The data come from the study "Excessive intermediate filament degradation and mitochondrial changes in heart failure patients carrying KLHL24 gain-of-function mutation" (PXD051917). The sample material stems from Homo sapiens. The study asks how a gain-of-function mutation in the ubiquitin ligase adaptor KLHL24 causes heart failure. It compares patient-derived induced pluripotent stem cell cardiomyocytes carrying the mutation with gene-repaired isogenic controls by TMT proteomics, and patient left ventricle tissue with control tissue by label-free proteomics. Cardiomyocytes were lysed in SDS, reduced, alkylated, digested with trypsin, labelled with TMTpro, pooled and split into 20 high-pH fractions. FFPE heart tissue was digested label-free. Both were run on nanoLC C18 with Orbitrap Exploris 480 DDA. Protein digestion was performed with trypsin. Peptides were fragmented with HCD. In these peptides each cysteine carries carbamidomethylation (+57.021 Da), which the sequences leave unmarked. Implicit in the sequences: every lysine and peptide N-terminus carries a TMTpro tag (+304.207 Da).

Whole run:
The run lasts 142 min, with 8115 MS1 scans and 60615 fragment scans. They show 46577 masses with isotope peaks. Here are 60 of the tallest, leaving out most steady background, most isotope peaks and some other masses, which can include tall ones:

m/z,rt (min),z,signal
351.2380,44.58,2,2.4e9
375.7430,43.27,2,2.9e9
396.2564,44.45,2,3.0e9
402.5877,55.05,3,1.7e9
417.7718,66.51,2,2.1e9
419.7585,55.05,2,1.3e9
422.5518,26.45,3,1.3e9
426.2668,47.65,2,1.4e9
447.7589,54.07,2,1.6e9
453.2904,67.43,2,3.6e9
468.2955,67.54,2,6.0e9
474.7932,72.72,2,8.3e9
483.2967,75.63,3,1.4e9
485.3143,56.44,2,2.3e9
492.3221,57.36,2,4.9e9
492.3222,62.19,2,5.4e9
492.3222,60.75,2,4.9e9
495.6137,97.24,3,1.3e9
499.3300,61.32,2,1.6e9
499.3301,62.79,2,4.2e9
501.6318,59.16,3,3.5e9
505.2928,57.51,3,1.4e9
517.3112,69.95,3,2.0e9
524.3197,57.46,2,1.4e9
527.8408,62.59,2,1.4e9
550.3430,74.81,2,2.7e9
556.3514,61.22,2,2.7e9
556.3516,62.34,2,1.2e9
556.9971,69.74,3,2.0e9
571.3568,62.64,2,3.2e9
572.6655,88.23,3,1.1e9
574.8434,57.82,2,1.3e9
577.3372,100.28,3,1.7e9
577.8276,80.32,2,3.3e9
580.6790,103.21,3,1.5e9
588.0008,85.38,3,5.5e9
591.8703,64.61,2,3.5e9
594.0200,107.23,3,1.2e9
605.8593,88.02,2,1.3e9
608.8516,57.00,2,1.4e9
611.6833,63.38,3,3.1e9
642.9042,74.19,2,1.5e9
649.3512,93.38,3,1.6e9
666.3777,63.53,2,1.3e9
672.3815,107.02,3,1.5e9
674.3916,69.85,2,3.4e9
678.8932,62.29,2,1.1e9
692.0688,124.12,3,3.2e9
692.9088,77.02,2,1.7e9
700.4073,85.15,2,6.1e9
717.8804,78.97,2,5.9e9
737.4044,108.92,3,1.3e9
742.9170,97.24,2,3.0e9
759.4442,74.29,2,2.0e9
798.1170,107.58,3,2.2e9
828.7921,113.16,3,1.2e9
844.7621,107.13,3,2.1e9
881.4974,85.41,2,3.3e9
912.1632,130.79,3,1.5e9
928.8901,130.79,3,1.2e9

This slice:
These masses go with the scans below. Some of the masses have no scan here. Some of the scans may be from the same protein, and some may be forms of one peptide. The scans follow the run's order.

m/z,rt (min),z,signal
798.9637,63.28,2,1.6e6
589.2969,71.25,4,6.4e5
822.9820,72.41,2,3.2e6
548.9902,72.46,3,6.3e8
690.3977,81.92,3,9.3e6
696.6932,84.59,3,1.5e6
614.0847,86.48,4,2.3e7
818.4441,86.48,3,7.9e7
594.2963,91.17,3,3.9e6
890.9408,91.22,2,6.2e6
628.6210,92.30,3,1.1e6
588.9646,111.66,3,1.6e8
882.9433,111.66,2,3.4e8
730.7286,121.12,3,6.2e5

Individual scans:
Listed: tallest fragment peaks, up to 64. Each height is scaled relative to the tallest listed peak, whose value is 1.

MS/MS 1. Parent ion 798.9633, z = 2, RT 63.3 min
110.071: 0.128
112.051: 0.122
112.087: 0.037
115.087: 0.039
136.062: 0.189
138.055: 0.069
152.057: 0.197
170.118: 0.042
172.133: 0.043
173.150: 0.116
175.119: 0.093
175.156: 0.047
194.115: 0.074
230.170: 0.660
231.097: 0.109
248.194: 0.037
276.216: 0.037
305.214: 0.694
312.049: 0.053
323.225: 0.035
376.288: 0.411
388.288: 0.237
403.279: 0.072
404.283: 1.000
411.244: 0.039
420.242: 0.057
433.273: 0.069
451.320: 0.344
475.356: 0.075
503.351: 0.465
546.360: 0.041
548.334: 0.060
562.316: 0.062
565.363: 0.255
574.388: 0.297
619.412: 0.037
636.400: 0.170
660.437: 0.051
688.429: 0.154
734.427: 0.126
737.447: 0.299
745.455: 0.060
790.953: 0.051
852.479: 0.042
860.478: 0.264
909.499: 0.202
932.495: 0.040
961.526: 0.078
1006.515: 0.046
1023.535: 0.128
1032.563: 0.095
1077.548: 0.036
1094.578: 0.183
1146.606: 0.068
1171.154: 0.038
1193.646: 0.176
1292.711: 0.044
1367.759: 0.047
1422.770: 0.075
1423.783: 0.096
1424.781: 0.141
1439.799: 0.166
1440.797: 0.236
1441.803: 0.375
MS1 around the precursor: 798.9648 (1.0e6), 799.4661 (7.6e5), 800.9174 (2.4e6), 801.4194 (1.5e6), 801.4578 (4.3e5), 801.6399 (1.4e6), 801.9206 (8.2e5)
Peptide call: VVANGDTANK
Confidence in the match: confident
Not ruled out: n/a
From: Methylthioribose-1-phosphate isomerase (MRI1, Q9BV20)
Ion assignments: 404.283 is b(1); 305.214 is whole tag; 503.351 is b(2); 376.288 is a(1); 451.320 is y(1); 737.447 is y(4); 574.388 is b(3); 860.478 is b(6); 565.363 is y(2); 909.499 is y(6); 1094.578 is y(8); 1193.646 is y(9); 636.400 is y(3); 688.429 is b(4); 1023.535 is y(7); 1032.563 is b(8); 961.526 is b(7); 475.356 is a(2); 1146.606 is b(9); 745.455 is b(5); 548.334 is y(2)-NH3; 660.437 is a(4); 1006.515 is y(7)-NH3; 852.479 is y(5); 1077.548 is y(8)-NH3

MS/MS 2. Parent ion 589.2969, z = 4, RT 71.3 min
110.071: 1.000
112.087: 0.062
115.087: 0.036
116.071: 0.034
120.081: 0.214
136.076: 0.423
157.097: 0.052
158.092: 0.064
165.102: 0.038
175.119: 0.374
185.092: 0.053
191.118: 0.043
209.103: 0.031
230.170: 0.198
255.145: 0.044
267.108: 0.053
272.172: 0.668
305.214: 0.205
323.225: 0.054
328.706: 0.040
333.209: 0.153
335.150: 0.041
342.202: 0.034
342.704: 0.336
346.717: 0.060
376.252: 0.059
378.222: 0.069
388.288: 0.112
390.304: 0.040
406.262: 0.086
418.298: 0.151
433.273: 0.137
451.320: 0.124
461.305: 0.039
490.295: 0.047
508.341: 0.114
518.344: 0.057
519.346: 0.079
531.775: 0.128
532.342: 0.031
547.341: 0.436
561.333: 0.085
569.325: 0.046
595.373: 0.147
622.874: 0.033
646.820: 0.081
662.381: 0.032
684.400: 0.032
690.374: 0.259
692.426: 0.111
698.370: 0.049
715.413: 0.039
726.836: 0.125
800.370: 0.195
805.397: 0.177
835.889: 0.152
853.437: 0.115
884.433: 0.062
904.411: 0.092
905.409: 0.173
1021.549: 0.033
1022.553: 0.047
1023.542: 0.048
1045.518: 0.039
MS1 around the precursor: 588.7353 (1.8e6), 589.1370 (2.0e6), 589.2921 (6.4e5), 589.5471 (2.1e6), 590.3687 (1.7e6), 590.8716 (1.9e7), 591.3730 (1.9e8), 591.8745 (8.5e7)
Peptide call: LEHAFCTETRPYNQGAR
Confidence in the match: confident
Not ruled out: n/a
From: Methylthioribose-1-phosphate isomerase (MRI1, Q9BV20)
Ion assignments: 110.071 is H immonium; 547.341 is b(2); 136.076 is Y immonium; 175.119 is y(1); 342.704 is b(3)++; 120.081 is F immonium; 305.214 is whole tag; 800.370 is y(13)++; 805.397 is y(7); 835.889 is y(14)++; 418.298 is b(1); 531.775 is b(6)++; 726.836 is y(12)++; 904.411 is y(15)++; 646.820 is b(8)++; 519.346 is a(2); 378.222 is b(4)++; 158.092 is y(1)-NH3; 112.087 is R-NH3 immonium; 267.108 is int(EH); 390.304 is a(1); 1045.518 is y(9)-NH3; 684.400 is b(3); 209.103 is int(HA)

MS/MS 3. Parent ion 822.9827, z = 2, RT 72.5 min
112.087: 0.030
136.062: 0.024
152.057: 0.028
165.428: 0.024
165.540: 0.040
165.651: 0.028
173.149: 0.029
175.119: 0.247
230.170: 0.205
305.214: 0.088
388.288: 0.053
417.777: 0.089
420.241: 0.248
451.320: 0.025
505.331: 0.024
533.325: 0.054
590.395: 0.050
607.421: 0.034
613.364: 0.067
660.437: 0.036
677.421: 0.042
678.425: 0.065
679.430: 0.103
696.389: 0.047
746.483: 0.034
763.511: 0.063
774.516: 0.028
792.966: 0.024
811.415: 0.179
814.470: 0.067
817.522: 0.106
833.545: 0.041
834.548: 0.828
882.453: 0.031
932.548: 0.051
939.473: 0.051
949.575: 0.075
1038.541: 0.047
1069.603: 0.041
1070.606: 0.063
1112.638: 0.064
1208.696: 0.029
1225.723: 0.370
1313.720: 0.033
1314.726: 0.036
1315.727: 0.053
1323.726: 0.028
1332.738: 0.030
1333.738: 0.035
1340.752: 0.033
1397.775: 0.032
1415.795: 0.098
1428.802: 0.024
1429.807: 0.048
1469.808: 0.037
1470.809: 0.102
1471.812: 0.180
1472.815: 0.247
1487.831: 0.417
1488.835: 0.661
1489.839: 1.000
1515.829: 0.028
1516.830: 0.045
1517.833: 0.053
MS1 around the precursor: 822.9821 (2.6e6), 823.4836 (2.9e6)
Peptide call: DLYDAGVKR
Confidence in the match: confident
Not ruled out: n/a
From: Annexin A2 (ANXA2, P07355) (or a close relative)
Ion assignments: 834.548 is y(5); 1225.723 is y(8); 420.241 is b(1); 175.119 is y(1); 811.415 is b(4); 817.522 is y(5)-NH3; 417.777 is y(5)++; 305.214 is whole tag; 949.575 is y(6); 613.364 is y(8)++; 814.470 is precursor-NH3++; 1112.638 is y(7); 763.511 is y(4); 533.325 is b(2); 939.473 is b(6); 932.548 is y(6)-NH3; 590.395 is y(2)-NH3; 696.389 is b(3); 1038.541 is b(7); 660.437 is int(AGVK); 607.421 is y(2); 746.483 is y(4)-NH3; 882.453 is b(5); 112.087 is R-NH3 immonium; 1208.696 is y(8)-NH3; 505.331 is a(2)

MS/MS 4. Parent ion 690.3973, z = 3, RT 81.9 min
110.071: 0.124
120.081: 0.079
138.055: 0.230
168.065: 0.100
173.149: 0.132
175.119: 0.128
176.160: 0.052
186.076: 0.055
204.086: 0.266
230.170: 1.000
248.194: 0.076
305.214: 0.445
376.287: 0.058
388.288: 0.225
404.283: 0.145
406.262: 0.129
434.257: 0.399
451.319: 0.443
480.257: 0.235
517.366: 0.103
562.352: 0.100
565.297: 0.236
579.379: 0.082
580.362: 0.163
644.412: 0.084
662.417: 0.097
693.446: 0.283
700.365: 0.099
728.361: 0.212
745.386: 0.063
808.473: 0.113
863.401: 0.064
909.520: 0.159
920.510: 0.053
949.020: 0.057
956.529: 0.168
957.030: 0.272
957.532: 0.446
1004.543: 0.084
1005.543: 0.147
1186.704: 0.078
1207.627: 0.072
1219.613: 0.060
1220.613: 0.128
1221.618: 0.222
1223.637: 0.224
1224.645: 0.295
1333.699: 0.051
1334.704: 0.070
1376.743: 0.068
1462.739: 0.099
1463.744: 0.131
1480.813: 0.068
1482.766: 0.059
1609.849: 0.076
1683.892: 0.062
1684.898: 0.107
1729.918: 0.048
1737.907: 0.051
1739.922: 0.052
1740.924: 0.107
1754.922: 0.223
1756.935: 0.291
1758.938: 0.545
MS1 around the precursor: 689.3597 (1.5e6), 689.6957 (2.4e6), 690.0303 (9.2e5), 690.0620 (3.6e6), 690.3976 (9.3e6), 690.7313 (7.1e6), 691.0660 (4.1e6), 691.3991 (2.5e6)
Peptide call: EMYKTDLEK
Confidence in the match: confident
Not ruled out: n/a
From: Annexin A2 (ANXA2, P07355) (or a close relative)
Ion assignments: 305.214 is whole tag; 451.319 is y(1); 434.257 is b(1); 693.446 is y(3); 565.297 is b(2); 728.361 is b(3); 580.362 is y(2); 909.520 is y(5); 406.262 is a(1); 808.473 is y(4); 562.352 is y(2)-H2O; 700.365 is a(3); 1376.743 is b(6)

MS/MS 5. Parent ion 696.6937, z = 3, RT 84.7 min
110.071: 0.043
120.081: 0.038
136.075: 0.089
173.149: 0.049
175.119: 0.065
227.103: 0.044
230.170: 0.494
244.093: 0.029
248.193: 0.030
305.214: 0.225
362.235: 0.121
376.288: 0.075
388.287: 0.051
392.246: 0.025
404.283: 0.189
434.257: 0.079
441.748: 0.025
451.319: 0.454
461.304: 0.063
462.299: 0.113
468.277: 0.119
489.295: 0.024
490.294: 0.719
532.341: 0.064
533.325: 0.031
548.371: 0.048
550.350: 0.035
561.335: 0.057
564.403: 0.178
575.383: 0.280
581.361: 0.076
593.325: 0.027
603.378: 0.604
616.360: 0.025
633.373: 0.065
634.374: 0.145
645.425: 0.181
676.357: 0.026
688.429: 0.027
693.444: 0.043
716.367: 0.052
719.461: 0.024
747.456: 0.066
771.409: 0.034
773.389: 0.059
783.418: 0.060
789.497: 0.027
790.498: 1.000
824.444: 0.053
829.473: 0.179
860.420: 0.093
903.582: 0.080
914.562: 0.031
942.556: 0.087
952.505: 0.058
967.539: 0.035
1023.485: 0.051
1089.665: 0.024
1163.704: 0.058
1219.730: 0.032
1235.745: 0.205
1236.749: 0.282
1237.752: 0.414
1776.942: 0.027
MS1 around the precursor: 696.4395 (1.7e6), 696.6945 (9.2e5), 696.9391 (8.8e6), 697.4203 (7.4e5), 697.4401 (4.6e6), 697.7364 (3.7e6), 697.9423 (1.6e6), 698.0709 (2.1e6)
Peptide call: YLNEQLYSGPSSAAQR
Confidence in the match: probable
Not ruled out: n/a
From: Ribosomal RNA-processing protein 8 (RRP8, O43159)
Ion assignments: 305.214 is whole tag; 468.277 is b(1); 860.420 is y(9); 136.075 is Y immonium; 581.361 is b(2); 175.119 is y(1); 773.389 is y(8); 952.505 is b(5); 824.444 is b(4); 716.367 is y(7); 1023.485 is y(10)

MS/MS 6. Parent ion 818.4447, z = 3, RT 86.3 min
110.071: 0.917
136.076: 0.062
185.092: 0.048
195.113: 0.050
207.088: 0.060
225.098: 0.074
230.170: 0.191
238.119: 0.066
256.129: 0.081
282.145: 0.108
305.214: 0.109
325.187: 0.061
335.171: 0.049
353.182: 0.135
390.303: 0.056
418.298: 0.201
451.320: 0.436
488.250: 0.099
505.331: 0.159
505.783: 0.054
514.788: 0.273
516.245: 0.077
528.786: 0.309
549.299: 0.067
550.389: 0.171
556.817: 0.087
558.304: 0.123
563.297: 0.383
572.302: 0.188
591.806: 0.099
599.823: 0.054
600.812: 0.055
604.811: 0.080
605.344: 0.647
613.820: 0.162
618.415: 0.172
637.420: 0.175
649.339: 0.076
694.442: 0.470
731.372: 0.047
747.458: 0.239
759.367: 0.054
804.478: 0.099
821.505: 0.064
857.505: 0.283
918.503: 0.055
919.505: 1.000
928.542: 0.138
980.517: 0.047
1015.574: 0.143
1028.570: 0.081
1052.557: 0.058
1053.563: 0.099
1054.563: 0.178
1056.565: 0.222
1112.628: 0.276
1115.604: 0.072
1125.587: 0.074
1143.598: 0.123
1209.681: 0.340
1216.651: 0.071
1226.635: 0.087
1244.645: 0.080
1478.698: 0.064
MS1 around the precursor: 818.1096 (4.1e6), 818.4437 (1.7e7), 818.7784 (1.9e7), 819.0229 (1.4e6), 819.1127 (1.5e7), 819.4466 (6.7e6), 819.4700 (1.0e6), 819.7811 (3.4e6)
Peptide call: LSLEGDHSTPPSAYGSVK
Confidence in the match: confident
Not ruled out: n/a
From: Annexin A2 (ANXA2, P07355) (or a close relative)
Ion assignments: 919.505 is b(6); 110.071 is H immonium; 605.344 is y(9)++; 694.442 is y(4); 451.320 is y(1); 563.297 is b(8)-H2O++; 1209.681 is y(9); 528.786 is b(7)++; 857.505 is y(5); 1112.628 is y(8); 747.458 is b(4); 1056.565 is b(7); 418.298 is b(1); 572.302 is b(8)++; 637.420 is y(3); 618.415 is b(3); 550.389 is y(2); 613.820 is b(9)-H2O++; 505.331 is b(2); 1015.574 is y(7); 928.542 is y(6); 353.182 is int(PPSA); 1143.598 is b(8); 305.214 is whole tag; 282.145 is int(PPS); 804.478 is b(5); 1226.635 is b(9)-H2O; 556.817 is y(8)++; 256.129 is int(PSA); 1028.570 is a(7); 1244.645 is b(9); 516.245 is int(PPSAY); 225.098 is int(HS); 1125.587 is b(8)-H2O; 1115.604 is a(8); 1216.651 is a(9); 238.119 is int(PSA-H2O); 136.076 is Y immonium; 207.088 is int(HS-H2O); 390.303 is a(1); 195.113 is int(PP); 185.092 is int(PS)

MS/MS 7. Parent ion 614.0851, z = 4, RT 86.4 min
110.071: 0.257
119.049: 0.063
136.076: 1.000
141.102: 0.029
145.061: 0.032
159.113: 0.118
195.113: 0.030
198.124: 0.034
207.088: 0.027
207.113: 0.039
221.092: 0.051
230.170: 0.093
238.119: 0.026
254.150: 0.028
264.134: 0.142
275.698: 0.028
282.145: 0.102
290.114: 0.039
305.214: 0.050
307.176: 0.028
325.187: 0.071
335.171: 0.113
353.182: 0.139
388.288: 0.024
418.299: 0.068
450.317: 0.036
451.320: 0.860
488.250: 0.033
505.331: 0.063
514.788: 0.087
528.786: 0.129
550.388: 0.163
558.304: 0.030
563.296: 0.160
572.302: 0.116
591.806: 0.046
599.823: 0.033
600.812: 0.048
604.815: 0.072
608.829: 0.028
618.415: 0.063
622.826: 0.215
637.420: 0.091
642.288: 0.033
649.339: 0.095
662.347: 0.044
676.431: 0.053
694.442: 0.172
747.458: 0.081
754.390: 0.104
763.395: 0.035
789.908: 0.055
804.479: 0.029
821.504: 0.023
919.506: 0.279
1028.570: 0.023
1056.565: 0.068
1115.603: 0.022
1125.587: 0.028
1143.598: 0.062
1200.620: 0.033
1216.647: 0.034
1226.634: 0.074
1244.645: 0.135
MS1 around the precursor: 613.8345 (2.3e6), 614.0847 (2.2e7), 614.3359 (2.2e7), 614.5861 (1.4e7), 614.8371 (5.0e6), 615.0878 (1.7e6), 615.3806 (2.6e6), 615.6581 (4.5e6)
The same neutral mass as scan 6, in a different charge state and at about the same time. The peaks in common include that scan's b(7)++, b(8), b(8)++, b(9), y(1), y(2), y(3) and y(4).
Peptide call: LSLEGDHSTPPSAYGSVK
Confidence in the match: confident
Not ruled out: n/a
From: Annexin A2 (ANXA2, P07355) (or a close relative)
Ion assignments: 136.076 is Y immonium; 451.320 is y(1); 919.506 is b(6); 110.071 is H immonium; 622.826 is b(9)++; 694.442 is y(4); 550.388 is y(2); 563.296 is b(8)-H2O++; 264.134 is int(PPS-H2O); 353.182 is int(PPSA); 1244.645 is b(9); 528.786 is b(7)++; 572.302 is b(8)++; 754.390 is b(12)-H2O++; 282.145 is int(PPS); 637.420 is y(3); 747.458 is b(4); 1226.634 is b(9)-H2O; 418.299 is b(1); 1056.565 is b(7); 618.415 is b(3); 505.331 is b(2); 1143.598 is b(8); 789.908 is b(13)-H2O++; 676.431 is y(4)-H2O; 221.092 is int(YG); 305.214 is whole tag; 662.347 is b(10)-H2O++; 763.395 is b(12)++; 1216.647 is a(9); 145.061 is int(GS); 195.113 is int(PP); 804.479 is b(5); 275.698 is y(2)++; 1125.587 is b(8)-H2O; 1028.570 is a(7); 1115.603 is a(8)

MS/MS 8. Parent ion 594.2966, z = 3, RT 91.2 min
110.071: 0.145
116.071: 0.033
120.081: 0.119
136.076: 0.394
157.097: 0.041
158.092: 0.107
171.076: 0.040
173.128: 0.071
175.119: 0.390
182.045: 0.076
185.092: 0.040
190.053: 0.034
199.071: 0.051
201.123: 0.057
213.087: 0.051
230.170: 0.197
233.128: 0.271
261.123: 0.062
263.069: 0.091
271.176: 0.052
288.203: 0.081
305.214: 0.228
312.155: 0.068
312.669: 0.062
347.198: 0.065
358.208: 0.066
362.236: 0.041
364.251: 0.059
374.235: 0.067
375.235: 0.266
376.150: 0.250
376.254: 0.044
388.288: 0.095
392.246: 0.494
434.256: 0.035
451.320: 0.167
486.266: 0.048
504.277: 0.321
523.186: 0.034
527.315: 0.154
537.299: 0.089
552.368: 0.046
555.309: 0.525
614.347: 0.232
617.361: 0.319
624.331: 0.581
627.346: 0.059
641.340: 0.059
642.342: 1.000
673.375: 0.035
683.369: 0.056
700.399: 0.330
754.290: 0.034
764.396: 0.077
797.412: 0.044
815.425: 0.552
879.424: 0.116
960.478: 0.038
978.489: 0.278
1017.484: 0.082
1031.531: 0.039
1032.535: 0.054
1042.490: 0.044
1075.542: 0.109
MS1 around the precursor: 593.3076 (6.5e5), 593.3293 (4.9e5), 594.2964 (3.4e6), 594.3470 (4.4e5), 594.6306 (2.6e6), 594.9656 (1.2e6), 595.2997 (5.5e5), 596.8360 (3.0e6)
Peptide call: SYSPYDM(+15.99)LESIR
Confidence in the match: confident
Not ruled out: n/a
From: Annexin A2 (ANXA2, P07355) (or a close relative)
Ion assignments: 642.342 is b(3); 624.331 is b(3)-H2O; 815.425 is y(7)-CH4SO; 555.309 is b(2); 392.246 is b(1); 136.076 is Y immonium; 175.119 is y(1); 700.399 is y(6)-CH4SO; 504.277 is y(4); 617.361 is y(5); 978.489 is y(8)-CH4SO; 233.128 is int(PY-CO); 375.235 is y(3); 376.150 is int(PYD); 614.347 is a(3); 305.214 is whole tag; 527.315 is a(2); 879.424 is y(7); 1075.542 is y(9)-CH4SO; 158.092 is y(1)-NH3; 263.069 is int(DM(+15.99)); 537.299 is b(2)-H2O; 1017.484 is b(6); 288.203 is y(2); 764.396 is y(6); 173.128 is int(SI-CO); 358.208 is y(3)-NH3; 261.123 is int(PY); 364.251 is a(1); 201.123 is int(SI); 271.176 is y(2)-NH3; 486.266 is y(4)-H2O; 1042.490 is y(8); 157.097 is int(SP-CO); 185.092 is int(SP); 523.186 is int(PYDM(+15.99))

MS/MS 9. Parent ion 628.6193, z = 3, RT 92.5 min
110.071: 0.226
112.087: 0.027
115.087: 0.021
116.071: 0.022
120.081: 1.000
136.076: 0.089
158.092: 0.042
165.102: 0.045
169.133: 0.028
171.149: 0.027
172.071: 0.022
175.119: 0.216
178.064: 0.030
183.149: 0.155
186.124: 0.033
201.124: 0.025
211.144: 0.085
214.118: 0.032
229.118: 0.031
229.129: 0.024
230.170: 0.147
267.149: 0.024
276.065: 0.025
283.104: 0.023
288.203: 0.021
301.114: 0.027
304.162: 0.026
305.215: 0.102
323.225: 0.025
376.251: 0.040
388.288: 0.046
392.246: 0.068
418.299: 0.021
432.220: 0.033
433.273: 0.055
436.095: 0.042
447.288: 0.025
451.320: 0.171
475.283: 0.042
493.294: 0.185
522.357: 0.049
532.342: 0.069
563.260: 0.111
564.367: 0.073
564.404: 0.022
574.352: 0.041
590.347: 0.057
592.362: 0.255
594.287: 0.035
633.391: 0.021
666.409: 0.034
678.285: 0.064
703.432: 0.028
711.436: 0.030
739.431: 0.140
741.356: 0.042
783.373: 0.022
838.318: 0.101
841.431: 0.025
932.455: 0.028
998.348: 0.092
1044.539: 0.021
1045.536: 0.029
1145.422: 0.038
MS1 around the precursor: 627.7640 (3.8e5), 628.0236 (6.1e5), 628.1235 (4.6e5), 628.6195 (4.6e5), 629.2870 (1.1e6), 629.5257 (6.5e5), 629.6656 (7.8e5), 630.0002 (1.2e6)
Peptide call: STVFFCCDMQER
Confidence in the match: confident
Not ruled out: n/a
From: Isochorismatase domain-containing protein 1 (ISOC1, Q96CN7)
Ion assignments: 120.081 is F immonium; 592.362 is b(3); 175.119 is y(1); 493.294 is b(2); 739.431 is b(4); 563.260 is y(4); 305.215 is whole tag; 838.318 is y(6); 998.348 is y(7); 564.367 is a(3); 392.246 is b(1); 678.285 is y(5); 475.283 is b(2)-H2O; 158.092 is y(1)-NH3; 436.095 is int(CCD); 574.352 is b(3)-H2O; 1145.422 is y(8); 432.220 is y(3); 711.436 is a(4); 112.087 is R-NH3 immonium; 304.162 is y(2); 276.065 is int(CD); 201.124 is int(TV)

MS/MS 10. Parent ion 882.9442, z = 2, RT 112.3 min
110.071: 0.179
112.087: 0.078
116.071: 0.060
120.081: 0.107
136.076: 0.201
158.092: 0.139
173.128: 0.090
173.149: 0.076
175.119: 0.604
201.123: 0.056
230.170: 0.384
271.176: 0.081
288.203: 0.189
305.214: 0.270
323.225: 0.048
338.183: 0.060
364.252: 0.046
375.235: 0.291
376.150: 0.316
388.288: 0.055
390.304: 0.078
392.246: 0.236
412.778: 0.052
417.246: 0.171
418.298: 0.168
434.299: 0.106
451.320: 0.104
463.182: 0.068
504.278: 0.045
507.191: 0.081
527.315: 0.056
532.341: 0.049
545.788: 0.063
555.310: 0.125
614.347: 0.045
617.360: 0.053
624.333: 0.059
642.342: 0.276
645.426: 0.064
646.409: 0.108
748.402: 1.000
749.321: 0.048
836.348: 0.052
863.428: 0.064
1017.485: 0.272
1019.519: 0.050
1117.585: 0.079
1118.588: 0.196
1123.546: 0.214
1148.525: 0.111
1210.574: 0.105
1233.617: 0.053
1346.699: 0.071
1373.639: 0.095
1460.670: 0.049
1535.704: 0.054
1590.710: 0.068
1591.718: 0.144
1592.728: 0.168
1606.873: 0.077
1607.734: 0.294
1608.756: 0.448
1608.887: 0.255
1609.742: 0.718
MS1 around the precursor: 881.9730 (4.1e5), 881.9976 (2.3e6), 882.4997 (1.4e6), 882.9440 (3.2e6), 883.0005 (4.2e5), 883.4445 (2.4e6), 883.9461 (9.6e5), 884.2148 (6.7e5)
Compared with scan 8, this peptide measures about 15.99 Da lighter. Recurring here: that scan's b(2), b(3), b(6), y(1), y(2), y(3), y(4) and y(5). Moved by the same mass: scan 8's y(6) to 748.402, y(7) to 863.428.
Peptide call: SYSPYDMLESIR
Confidence in the match: confident
Not ruled out: n/a
From: Annexin A2 (ANXA2, P07355) (or a close relative)
Ion assignments: 748.402 is y(6); 175.119 is y(1); 376.150 is int(PYD); 375.235 is y(3); 642.342 is b(3); 1017.485 is b(6); 305.214 is whole tag; 392.246 is b(1); 1123.546 is y(9); 136.076 is Y immonium; 288.203 is y(2); 158.092 is y(1)-NH3; 555.310 is b(2); 1148.525 is b(7); 1210.574 is y(10); 1373.639 is y(11); 173.128 is int(SI-CO); 507.191 is int(PYDM); 271.176 is y(2)-NH3; 112.087 is R-NH3 immonium; 463.182 is int(SPYD); 863.428 is y(7); 624.333 is b(3)-H2O; 527.315 is a(2); 201.123 is int(SI); 617.360 is y(5); 749.321 is int(PYDMLE); 364.252 is a(1); 614.347 is a(3); 504.278 is y(4)

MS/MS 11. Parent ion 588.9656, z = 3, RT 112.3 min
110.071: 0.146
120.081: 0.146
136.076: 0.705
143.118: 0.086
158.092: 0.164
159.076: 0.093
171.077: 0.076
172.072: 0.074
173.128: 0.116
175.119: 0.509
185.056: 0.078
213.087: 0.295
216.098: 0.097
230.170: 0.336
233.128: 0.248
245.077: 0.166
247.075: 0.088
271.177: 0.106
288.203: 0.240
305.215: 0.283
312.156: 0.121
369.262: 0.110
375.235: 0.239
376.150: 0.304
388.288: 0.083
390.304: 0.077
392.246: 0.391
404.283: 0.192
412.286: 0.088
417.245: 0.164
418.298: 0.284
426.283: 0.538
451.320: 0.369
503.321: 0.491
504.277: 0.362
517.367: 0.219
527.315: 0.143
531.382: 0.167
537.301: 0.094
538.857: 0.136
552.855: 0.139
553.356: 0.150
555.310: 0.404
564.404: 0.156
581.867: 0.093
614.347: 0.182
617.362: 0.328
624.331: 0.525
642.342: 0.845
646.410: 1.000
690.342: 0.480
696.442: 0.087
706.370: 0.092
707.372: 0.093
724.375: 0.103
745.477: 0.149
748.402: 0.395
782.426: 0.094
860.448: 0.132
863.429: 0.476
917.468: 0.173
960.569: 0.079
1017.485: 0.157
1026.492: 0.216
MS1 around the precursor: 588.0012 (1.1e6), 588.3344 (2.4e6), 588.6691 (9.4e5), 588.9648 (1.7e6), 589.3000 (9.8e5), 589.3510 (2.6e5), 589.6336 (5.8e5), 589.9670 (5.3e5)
The same neutral mass as scan 10, in a different charge state and at about the same time. Shared peaks include that scan's b(6), y(1), y(2), y(3), y(4), y(5), y(6) and y(7).
Peptide call: SYSPYDMLESIR
Confidence in the match: confident
Not ruled out: n/a
From: Annexin A2 (ANXA2, P07355) (or a close relative)
Ion assignments: 642.342 is b(3); 136.076 is Y immonium; 624.331 is b(3)-H2O; 175.119 is y(1); 863.429 is y(7); 555.310 is b(2); 748.402 is y(6); 392.246 is b(1); 504.277 is y(4); 617.362 is y(5); 376.150 is int(PYD); 305.215 is whole tag; 288.203 is y(2); 375.235 is y(3); 1026.492 is y(8); 614.347 is a(3); 158.092 is y(1)-NH3; 1017.485 is b(6); 527.315 is a(2); 271.177 is y(2)-NH3; 537.301 is b(2)-H2O; 247.075 is int(DM)

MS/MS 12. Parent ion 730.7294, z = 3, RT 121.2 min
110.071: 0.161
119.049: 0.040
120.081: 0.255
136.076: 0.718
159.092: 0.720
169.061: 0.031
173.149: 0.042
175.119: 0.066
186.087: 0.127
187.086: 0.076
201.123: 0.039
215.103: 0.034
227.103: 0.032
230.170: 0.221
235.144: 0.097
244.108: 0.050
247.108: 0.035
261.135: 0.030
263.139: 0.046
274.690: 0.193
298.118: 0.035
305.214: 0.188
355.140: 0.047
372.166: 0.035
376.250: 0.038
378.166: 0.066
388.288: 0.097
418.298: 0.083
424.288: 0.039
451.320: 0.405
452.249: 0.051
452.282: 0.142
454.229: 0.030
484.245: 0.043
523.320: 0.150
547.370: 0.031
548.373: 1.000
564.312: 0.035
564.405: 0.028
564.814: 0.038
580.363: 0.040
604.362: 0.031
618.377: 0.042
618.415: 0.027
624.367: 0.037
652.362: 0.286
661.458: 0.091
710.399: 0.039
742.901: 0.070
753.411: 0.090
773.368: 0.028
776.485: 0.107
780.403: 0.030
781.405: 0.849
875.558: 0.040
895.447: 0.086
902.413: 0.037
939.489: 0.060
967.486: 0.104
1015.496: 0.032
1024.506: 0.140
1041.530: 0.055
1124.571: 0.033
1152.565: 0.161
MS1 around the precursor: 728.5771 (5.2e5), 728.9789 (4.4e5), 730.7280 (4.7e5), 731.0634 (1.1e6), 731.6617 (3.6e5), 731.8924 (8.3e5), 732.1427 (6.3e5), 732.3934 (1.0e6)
Peptide call: FAEEWGQYVDLPK
Confidence in the match: confident
Not ruled out: n/a
From: Isochorismatase domain-containing protein 1 (ISOC1, Q96CN7)
Ion assignments: 548.373 is y(2); 781.405 is b(4); 159.092 is W immonium; 136.076 is Y immonium; 451.320 is y(1); 652.362 is b(3); 120.081 is F immonium; 274.690 is y(2)++; 305.214 is whole tag; 1152.565 is b(7); 523.320 is b(2); 452.282 is b(1); 1024.506 is b(6); 186.087 is int(GQ); 776.485 is y(4); 967.486 is b(5); 235.144 is int(YV-CO); 661.458 is y(3); 753.411 is a(4); 378.166 is int(YVD); 939.489 is a(5); 244.108 is int(WG); 263.139 is int(YV); 875.558 is y(5); 424.288 is a(1); 624.367 is a(3); 372.166 is int(WGQ); 215.103 is int(VD); 1124.571 is a(7)

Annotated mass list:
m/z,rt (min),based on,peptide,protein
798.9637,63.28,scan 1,VVANGDTANK,MRI1
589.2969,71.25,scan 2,LEHAFCTETRPYNQGAR,MRI1
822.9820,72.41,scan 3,DLYDAGVKR,ANXA2 (or a close relative)
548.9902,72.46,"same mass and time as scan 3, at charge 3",DLYDAGVKR,ANXA2 (or a close relative)
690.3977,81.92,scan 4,EMYKTDLEK,ANXA2 (or a close relative)
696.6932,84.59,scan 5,YLNEQLYSGPSSAAQR,RRP8
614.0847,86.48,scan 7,LSLEGDHSTPPSAYGSVK,ANXA2 (or a close relative)
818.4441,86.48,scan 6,LSLEGDHSTPPSAYGSVK,ANXA2 (or a close relative)
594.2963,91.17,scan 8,SYSPYDM(+15.99)LESIR,ANXA2 (or a close relative)
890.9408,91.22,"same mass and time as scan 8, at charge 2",SYSPYDM(+15.99)LESIR,ANXA2 (or a close relative)
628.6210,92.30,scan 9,STVFFCCDMQER,ISOC1
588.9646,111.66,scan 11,SYSPYDMLESIR,ANXA2 (or a close relative)
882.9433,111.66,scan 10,SYSPYDMLESIR,ANXA2 (or a close relative)
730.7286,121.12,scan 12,FAEEWGQYVDLPK,ISOC1

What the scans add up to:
- Scans 1 and 2: 2 peptides of Methylthioribose-1-phosphate isomerase (MRI1, Q9BV20). These scans cover residues 194-210 and 250-259 of its 369 residues.
- Scans 3, 4, 6, 7, 8, 10 and 11: 4 peptides of Annexin A2 (ANXA2, P07355). These scans cover residues 11-28, 149-157, 197-205 and 234-245 of its 339 residues. Each could also come from a close relative.
- Scans 9 and 12: 2 peptides of Isochorismatase domain-containing protein 1 (ISOC1, Q96CN7). These scans cover residues 73-85 and 114-125 of its 298 residues.